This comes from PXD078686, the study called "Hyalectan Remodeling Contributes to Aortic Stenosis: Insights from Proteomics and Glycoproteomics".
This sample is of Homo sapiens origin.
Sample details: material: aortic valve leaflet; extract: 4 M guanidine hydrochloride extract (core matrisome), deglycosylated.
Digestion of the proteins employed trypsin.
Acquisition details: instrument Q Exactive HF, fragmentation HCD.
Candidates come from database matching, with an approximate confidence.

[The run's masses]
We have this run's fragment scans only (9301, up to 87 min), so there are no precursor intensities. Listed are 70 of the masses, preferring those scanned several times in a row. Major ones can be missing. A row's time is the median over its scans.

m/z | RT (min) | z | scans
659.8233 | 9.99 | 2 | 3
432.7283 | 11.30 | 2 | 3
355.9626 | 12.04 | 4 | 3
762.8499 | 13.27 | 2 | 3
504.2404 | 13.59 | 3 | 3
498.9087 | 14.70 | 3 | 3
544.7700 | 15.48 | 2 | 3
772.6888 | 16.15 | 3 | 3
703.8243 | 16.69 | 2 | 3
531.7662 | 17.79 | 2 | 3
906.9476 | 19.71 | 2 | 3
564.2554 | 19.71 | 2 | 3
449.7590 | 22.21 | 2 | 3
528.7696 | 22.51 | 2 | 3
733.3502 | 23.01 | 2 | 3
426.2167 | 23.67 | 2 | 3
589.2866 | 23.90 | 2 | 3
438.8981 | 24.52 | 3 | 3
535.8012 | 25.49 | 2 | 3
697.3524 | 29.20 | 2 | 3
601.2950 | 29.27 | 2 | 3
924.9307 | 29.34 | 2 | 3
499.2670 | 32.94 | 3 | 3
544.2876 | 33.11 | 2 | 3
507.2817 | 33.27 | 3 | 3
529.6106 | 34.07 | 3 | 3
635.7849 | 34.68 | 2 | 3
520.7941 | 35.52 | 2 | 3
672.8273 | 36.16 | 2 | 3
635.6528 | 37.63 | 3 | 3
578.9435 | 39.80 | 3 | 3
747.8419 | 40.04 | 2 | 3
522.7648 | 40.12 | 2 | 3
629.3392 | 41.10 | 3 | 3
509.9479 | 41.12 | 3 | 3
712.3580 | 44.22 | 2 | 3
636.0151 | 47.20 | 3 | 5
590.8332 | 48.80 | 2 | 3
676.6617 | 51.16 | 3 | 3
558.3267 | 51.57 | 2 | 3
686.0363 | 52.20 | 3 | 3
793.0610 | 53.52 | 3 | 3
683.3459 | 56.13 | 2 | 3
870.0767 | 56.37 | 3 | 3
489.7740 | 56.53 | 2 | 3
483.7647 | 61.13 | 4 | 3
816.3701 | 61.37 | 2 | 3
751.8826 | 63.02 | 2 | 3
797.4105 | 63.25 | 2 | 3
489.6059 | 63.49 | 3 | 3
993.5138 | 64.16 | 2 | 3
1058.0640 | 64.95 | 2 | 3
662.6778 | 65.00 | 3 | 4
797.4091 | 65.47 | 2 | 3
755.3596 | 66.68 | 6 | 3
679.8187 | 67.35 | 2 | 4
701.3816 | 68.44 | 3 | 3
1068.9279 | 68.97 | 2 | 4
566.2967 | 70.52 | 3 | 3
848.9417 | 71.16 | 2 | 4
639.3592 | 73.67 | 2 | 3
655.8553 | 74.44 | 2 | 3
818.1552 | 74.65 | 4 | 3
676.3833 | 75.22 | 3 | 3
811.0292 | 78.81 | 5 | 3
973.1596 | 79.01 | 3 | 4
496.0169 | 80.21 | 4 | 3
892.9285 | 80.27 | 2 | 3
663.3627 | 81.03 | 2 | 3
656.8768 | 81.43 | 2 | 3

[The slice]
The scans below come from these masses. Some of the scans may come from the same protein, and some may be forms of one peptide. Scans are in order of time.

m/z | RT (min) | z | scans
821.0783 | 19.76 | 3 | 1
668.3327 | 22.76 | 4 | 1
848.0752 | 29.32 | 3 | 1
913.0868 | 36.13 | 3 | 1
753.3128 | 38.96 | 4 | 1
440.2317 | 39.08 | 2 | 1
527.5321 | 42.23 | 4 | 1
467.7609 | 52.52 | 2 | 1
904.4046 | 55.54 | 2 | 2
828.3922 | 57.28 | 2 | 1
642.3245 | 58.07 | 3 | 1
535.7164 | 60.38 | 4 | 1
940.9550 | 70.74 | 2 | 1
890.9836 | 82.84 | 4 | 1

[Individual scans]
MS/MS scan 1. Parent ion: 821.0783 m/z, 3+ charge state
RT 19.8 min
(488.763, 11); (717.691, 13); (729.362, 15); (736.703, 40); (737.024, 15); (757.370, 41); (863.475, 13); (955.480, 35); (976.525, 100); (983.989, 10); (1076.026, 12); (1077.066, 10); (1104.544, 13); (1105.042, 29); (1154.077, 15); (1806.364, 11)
Peptide candidates:
1. GPVGPSGPPGKDGTSGHP[+15.9949]GPIGPP[+15.9949]GPR [0.30]
Protein: Collagen alpha-1(III) chain (COL3A1, P02461), if the peptide is right
Peak assignments:
y9	863.475
y10	976.525
y10++	488.763
y20++	955.480
y21++	983.989
y23++	1076.026
y24++	1104.544
y24+++	736.703
y25++	1154.077
y24++ 13C	1105.042

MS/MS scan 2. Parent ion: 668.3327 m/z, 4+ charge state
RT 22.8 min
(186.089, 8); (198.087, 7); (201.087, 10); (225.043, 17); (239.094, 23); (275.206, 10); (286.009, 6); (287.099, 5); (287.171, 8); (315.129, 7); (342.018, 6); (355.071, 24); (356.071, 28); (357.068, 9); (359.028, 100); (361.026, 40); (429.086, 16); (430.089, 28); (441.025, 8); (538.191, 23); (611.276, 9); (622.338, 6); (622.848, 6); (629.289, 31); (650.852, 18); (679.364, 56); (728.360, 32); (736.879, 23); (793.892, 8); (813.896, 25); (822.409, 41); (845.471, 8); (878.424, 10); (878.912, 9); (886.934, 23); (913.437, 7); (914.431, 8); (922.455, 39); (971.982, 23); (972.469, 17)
Peptide candidates:
1. ASGVEGQVVAEGNDGGGGAGRPSLGSEKK [0.90]
Protein: Coiled-coil domain-containing protein 80 (CCDC80, Q76M96)
Peak assignments:
y2	275.206
y8	845.471
y13++	622.338
y14++	650.852
y15++	679.364
y16++	736.879
y17++	793.892
y18++	822.409
y19++	886.934
y20++	922.455
y21++	971.982
b7	629.289
b8	728.360
b21++	913.437
y18-NH3++	813.896
y19-NH3++	878.424
b3-H2O	198.087
b7-H2O	611.276
int. GQ	186.089
int. AE	201.087
int. GND	287.099
int. EGQ	315.129

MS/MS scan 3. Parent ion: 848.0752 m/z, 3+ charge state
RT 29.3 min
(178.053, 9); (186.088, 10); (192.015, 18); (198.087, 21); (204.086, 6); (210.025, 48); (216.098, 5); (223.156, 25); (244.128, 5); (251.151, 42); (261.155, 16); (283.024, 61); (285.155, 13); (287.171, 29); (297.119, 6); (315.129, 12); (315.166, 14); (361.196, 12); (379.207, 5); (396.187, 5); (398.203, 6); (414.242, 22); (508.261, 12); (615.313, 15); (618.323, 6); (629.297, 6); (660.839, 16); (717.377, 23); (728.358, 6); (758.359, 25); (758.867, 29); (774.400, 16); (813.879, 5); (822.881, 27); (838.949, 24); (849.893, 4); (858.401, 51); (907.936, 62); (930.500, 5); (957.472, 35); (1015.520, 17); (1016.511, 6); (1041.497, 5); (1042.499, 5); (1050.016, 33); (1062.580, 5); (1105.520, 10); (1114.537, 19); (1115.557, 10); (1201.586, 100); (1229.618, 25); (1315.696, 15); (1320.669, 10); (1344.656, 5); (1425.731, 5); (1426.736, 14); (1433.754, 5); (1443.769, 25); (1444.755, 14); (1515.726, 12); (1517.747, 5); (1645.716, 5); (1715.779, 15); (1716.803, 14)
Relative to scan 2, the neutral mass is about 128.10 Da lighter. Recurring here: scan 2's b7 and b8. Moved by the same mass, divided by the ion's charge: scan 2's y8 to 717.377 (y7 here), y15++ to 615.313 (y14++ here), y18++ to 758.359 (y17++ here), y19++ to 822.881 (y18++ here), y20++ to 858.401 (y19++ here).
Peptide candidates:
1. ASGVEGQVVAEGNDGGGGAGRPSLGSEK [0.90]
Protein: Coiled-coil domain-containing protein 80 (CCDC80, Q76M96)
Peak assignments:
y7	717.377
y9	930.500
y14	1229.618
y14++	615.313
y15	1344.656
y17	1515.726
y17++	758.359
y18++	822.881
y19	1715.779
y19++	858.401
y20++	907.936
y21++	957.472
y23++	1050.016
y24++	1114.537
b3	216.098
b4	315.166
b7	629.297
b8	728.358
y18-H2O++	813.879
y19-NH3++	849.893
y23-NH3++	1041.497
y24-H2O++	1105.520
b3-H2O	198.087
a4	287.171
int. GGA	186.088
int. SGV	244.128
int. GQV	285.155
int. EGQ-H2O	297.119
int. EGQ	315.129
y17++ 13C	758.867

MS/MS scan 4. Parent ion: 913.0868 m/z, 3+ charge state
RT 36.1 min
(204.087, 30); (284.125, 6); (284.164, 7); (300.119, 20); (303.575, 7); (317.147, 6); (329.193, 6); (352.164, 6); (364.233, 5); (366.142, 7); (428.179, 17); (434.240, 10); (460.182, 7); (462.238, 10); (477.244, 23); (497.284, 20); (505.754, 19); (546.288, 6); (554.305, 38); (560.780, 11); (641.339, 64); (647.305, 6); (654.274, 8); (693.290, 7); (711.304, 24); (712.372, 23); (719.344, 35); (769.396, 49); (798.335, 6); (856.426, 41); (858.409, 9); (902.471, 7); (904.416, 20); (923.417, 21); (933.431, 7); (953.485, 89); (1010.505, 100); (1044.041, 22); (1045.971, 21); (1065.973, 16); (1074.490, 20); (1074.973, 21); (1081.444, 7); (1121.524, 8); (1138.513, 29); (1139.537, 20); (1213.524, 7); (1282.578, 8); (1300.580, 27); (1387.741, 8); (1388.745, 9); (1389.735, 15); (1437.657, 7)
Peptide candidates: unidentified

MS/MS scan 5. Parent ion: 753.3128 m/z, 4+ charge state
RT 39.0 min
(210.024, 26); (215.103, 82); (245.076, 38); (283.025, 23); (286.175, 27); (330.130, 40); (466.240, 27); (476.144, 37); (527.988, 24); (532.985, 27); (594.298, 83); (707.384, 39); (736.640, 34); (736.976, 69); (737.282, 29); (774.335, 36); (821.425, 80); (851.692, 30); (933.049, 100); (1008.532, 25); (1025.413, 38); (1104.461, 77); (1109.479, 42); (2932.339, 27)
Peptide candidates:
1. DVDEC[+57.0215]ALGTHN[+0.9840]C[+57.0215]SEAETC[+57.0215]HNIQGSFR with an M+2 precursor [0.40]
2. DVDEC[+57.0215]ALGTHNC[+57.0215]SEAETC[+57.0215]HNIQGSFR with an M+3 precursor [0.15]
Either deamidation, or the instrument picked a heavier isotope.
Protein: Fibulin-2 (FBLN2, P98095), if the peptide is right
Peak assignments (first sequence):
y4	466.240
y5	594.298
y6	707.384
y7	821.425
b2	215.103
b3	330.130
int. DEC[+57.0215]A	476.144

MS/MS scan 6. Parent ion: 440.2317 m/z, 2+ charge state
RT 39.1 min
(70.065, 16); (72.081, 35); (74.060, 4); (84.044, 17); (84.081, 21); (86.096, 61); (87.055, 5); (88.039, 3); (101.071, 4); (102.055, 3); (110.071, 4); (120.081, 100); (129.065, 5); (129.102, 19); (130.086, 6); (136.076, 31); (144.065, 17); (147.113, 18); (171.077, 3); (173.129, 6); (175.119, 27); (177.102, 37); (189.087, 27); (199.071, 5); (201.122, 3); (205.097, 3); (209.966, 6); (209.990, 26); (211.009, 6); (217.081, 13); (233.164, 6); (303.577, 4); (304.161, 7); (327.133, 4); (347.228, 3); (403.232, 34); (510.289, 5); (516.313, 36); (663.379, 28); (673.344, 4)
Peptide candidates:
1. DTFLVER [0.99]
Protein: Extracellular sulfatase Sulf-1 (SULF1, Q8IWU6)
Peak assignments:
y1	175.119
y2	304.161
y3	403.232
y4	516.313
y5	663.379
b2	217.081
b2-H2O	199.071
a1	88.039
a2	189.087
immonium V	72.081
immonium T	74.060
immonium E-H2O	84.044
immonium L/I	86.096
immonium E	102.055
immonium F	120.081

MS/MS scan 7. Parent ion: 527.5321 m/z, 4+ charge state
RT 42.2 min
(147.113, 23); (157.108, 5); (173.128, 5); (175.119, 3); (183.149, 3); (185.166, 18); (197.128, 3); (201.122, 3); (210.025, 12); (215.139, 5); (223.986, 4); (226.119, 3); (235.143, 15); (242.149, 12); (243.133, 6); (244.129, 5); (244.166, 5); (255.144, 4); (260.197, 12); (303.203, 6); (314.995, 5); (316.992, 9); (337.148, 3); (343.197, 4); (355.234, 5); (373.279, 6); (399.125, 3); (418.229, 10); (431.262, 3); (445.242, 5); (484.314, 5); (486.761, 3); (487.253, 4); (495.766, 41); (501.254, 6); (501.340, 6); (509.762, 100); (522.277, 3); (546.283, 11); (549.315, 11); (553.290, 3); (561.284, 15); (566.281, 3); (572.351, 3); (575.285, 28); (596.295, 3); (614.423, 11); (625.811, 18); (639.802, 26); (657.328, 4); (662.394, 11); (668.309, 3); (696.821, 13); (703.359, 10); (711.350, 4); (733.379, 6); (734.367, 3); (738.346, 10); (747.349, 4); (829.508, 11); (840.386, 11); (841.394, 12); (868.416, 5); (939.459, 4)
Peptide candidates:
1. RPPGRPGGGGEMENTLQLIK [0.99]
Protein: Olfactomedin-like protein 3 (OLFML3, Q9NRN5)
Peak assignments:
y1	147.113
y2	260.197
y3	373.279
y4	501.340
y5	614.423
y7	829.508
b10++	445.242
b11++	509.762
b12++	575.285
b13++	639.802
b14++	696.821
b15++	747.349
y4-NH3	484.314
b11-NH3++	501.254
b12-H2O++	566.281
b15-H2O++	738.346
int. TL-H2O	197.128
int. TL	215.139
int. LQ	242.149
int. TLQ	343.197
int. LQL	355.234
int. PGRPGG	522.277

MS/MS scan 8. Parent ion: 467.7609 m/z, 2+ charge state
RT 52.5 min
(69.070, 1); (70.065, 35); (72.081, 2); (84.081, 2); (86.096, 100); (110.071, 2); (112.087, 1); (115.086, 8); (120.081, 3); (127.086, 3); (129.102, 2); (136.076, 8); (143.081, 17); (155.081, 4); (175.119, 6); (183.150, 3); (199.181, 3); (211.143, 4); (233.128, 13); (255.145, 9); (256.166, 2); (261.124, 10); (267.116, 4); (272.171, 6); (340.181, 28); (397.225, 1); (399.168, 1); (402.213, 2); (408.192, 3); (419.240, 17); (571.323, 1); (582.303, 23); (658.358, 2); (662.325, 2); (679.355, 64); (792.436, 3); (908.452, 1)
Peptide candidates:
1. AALPYFPR [0.99]
Protein: Olfactomedin-like protein 3 (OLFML3, Q9NRN5)
Peak assignments:
y1	175.119
y2	272.171
y3	419.240
y4	582.303
y5	679.355
y5++	340.181
y6	792.436
b2	143.081
b3	256.166
y2-NH3	255.145
y3-NH3	402.213
y5-NH3	662.325
a2	115.086
int. LP-CO	183.150
int. LP	211.143
int. PY-CO	233.128
int. PY	261.124
int. PYF	408.192
immonium P	70.065
immonium L/I	86.096
immonium R-NH3	112.087
immonium F	120.081
immonium Y	136.076

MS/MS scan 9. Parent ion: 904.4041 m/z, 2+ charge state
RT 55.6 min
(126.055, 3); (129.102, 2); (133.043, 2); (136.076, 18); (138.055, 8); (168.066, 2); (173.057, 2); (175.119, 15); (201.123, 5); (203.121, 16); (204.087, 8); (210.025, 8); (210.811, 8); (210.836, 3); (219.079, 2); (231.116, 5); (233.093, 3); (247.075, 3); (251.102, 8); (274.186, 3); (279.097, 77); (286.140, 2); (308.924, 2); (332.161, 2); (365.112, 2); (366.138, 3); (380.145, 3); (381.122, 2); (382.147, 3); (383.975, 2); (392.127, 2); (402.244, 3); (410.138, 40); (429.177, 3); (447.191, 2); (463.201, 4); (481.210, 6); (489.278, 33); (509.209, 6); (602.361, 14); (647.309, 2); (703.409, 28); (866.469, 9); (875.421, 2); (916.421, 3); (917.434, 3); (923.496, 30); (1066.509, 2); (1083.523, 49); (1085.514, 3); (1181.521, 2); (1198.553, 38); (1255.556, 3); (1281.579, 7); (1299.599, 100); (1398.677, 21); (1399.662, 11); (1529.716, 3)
Peptide candidates:
1. YDMVTDC[+57.0215]GYTISQVR [0.99]
Protein: Olfactomedin-like protein 3 (OLFML3, Q9NRN5)
Peak assignments:
y1	175.119
y2	274.186
y3	402.244
y4	489.278
y5	602.361
y6	703.409
y7	866.469
y8	923.496
y9	1083.523
y10	1198.553
y11	1299.599
y12	1398.677
y13	1529.716
b2	279.097
b3	410.138
b4	509.209
y9-NH3	1066.509
y10-NH3	1181.521
y11-H2O	1281.579
b3-H2O	392.127
a2	251.102
a3	382.147
a4	481.210
int. VT	201.123
int. MV-CO	203.121
int. DM-CO	219.079
int. MV	231.116
int. DM	247.075
int. MVT	332.161
int. C[+57.0215]GY	381.122
int. DMVT	447.191
immonium C(cam)	133.043
immonium Y	136.076

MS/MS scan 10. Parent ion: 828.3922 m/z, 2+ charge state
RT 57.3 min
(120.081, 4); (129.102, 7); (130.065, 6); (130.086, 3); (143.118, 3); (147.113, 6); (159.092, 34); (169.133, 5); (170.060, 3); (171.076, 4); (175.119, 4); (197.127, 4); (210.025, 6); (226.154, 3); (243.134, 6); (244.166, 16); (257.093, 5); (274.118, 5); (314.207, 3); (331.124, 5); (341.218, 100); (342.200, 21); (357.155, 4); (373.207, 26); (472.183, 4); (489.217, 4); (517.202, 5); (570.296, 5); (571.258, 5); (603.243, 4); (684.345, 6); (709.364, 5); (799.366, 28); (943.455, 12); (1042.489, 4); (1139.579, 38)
Peptide candidates:
1. WSGGEPVC[+57.0215]VDIDPPK [0.99]
Protein: Sushi repeat-containing protein SRPX2 (SRPX2, O60687)
Peak assignments:
y1	147.113
y2	244.166
y3	341.218
y8	943.455
y10	1139.579
y10++	570.296
b2	274.118
b5	517.202
y1-H2O	129.102
y1-NH3	130.086
y2-H2O	226.154
int. PV-CO	169.133
int. PV	197.127
int. SGGE	331.124
int. PVC[+57.0215]VD	571.258
immonium W	159.092

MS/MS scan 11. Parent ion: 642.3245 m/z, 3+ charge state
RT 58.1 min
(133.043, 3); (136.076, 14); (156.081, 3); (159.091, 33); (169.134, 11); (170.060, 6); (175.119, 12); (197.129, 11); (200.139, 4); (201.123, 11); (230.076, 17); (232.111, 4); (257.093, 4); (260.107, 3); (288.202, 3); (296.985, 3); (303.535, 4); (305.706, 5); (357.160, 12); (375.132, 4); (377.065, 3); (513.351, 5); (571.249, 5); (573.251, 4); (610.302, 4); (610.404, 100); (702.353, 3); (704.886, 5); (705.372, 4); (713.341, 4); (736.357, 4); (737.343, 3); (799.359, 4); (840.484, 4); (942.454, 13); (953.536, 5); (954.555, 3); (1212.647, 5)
Against scan 10, this peptide measures about 269.18 Da heavier. Shifted by that mass, divided by the ion's charge: that scan's y2 to 513.351 (y4 here), y3 to 610.404 (y5 here), y8 to 1212.647 (y10 here), y10++ to 704.886 (y12++ here).
Peptide candidates:
1. WSGGEPVC[+57.0215]VDIDPPKIR [0.90]
Protein: Sushi repeat-containing protein SRPX2 (SRPX2, O60687)
Peak assignments:
y1	175.119
y2	288.202
y4	513.351
y5	610.404
y5++	305.706
y8	953.536
y10	1212.647
y12++	704.886
y3-NH3++	200.139
int. PV-CO	169.134
int. PV	197.129
int. VC[+57.0215]-CO	232.111
int. VC[+57.0215]	260.107
int. PVC[+57.0215]	357.160
int. C[+57.0215]VD	375.132
immonium C(cam)	133.043
immonium W	159.091

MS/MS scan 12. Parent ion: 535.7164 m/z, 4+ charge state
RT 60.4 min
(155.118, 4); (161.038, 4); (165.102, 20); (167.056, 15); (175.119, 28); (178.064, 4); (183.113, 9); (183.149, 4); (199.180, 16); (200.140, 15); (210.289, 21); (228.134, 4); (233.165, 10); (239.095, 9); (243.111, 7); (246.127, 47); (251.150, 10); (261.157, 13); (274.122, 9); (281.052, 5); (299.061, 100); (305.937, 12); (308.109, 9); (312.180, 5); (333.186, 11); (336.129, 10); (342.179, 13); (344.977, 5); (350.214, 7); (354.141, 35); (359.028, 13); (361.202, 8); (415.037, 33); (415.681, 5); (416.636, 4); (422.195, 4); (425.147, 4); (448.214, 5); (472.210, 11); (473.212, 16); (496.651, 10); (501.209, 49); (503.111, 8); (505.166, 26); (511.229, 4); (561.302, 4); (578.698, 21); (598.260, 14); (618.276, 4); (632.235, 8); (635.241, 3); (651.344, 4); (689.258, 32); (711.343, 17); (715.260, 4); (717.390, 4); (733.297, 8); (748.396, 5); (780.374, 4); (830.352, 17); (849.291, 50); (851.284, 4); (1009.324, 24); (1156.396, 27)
Peptide candidates:
1. DTHFPIC[+57.0215]IFC[+57.0215]C[+57.0215]GC[+57.0215]C[+57.0215]HR [0.99]
Protein: Hepcidin (HAMP, P81172)
Peak assignments:
y1	175.119
y2	312.180
y3	472.210
y4	632.235
y5	689.258
y6	849.291
y6++	425.147
y7	1009.324
y7++	505.166
y8	1156.396
y8++	578.698
y9++	635.241
y10++	715.260
b3	354.141
b4	501.209
b5	598.260
b6	711.343
y4-NH3++	308.109
y6-NH3++	416.636
y7-NH3++	496.651
b3-H2O	336.129
a4	473.212
int. IC[+57.0215]-CO	246.127
int. IC[+57.0215]	274.122

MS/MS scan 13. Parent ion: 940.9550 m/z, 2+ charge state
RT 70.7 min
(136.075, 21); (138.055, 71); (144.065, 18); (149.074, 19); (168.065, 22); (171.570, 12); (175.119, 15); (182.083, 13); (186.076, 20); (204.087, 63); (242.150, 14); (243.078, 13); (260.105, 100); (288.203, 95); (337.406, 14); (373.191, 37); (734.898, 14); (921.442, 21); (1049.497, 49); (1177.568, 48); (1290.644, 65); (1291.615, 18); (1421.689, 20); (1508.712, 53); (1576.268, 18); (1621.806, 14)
Peptide candidates:
1. MQISMLQQSTC[+57.0215]GLDLR [0.99]
Protein: Sushi repeat-containing protein SRPX2 (SRPX2, O60687)
Peak assignments:
y1	175.119
y2	288.203
y8	921.442
y9	1049.497
y10	1177.568
y11	1290.644
y12	1421.689
y13	1508.712
y14	1621.806
b2	260.105
b3	373.191
b2-NH3	243.078
int. QI	242.150

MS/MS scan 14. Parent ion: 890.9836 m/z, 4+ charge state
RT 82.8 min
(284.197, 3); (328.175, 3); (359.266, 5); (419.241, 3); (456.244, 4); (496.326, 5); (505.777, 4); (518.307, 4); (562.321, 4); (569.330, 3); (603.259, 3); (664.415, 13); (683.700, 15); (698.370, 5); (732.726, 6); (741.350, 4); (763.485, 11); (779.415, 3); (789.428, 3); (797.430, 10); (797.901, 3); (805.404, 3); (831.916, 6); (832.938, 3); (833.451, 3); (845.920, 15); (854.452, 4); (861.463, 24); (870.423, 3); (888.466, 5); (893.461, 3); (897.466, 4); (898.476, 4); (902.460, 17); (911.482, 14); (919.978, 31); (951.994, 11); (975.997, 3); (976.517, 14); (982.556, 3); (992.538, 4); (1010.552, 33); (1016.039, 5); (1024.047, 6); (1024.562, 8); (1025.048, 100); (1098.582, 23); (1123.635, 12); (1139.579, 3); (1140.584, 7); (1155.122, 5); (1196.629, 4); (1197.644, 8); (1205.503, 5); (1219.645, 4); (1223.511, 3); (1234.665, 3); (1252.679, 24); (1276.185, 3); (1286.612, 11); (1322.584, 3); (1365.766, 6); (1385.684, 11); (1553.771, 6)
Peptide candidates:
1. LLGVGEEVGGVLELFPIN[+0.9840]GSSVVEREDVPAHLVK with an M+2 precursor [0.90]
Protein: Coiled-coil domain-containing protein 80 (CCDC80, Q76M96)
Peak assignments:
y3	359.266
y4	496.326
y6	664.415
y7	763.485
y14++	789.428
y16++	861.463
y19++	1024.047
b3	284.197
b6	569.330
b7	698.370
b8	797.430
b9	854.452
b10	911.482
b11	1010.552
b12	1123.635
b13	1252.679
b14	1365.766
b11-H2O	992.538
b13-H2O	1234.665
a11	982.556
int. PAHL	419.241
int. PAHLV	518.307

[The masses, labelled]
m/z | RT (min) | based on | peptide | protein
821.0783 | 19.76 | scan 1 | GPVGPSGPPGKDGTSGHP[+15.9949]GPIGPP[+15.9949]GPR (only a guess) | COL3A1, if the peptide is right
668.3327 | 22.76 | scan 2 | ASGVEGQVVAEGNDGGGGAGRPSLGSEKK | CCDC80
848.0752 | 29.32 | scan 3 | ASGVEGQVVAEGNDGGGGAGRPSLGSEK | CCDC80
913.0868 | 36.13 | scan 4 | unknown | -
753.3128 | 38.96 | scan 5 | DVDEC[+57.0215]ALGTHN[+0.9840]C[+57.0215]SEAETC[+57.0215]HNIQGSFR with an M+2 precursor (only a guess) | FBLN2, if the peptide is right
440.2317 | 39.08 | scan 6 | DTFLVER | SULF1
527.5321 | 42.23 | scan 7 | RPPGRPGGGGEMENTLQLIK | OLFML3
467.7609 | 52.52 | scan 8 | AALPYFPR | OLFML3
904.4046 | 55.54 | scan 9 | YDMVTDC[+57.0215]GYTISQVR | OLFML3
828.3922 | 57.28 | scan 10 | WSGGEPVC[+57.0215]VDIDPPK | SRPX2
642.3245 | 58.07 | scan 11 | WSGGEPVC[+57.0215]VDIDPPKIR | SRPX2
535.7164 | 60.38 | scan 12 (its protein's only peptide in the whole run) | DTHFPIC[+57.0215]IFC[+57.0215]C[+57.0215]GC[+57.0215]C[+57.0215]HR | HAMP (rests on one peptide)
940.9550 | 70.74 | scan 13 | MQISMLQQSTC[+57.0215]GLDLR | SRPX2
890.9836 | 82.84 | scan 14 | LLGVGEEVGGVLELFPIN[+0.9840]GSSVVEREDVPAHLVK with an M+2 precursor | CCDC80

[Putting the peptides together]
- Scans 2, 3 and 14: 3 peptides of Coiled-coil domain-containing protein 80 (CCDC80, Q76M96). These scans cover residues 283-311 and 818-851 of its 950 residues.
- Scans 7, 8 and 9: 3 peptides of Olfactomedin-like protein 3 (OLFML3, Q9NRN5). These scans cover residues 129-143, 224-243 and 360-367 of its 406 residues.
- Scans 10, 11 and 13: 3 peptides of Sushi repeat-containing protein SRPX2 (SRPX2, O60687). These scans cover residues 169-185 and 359-374 of its 465 residues.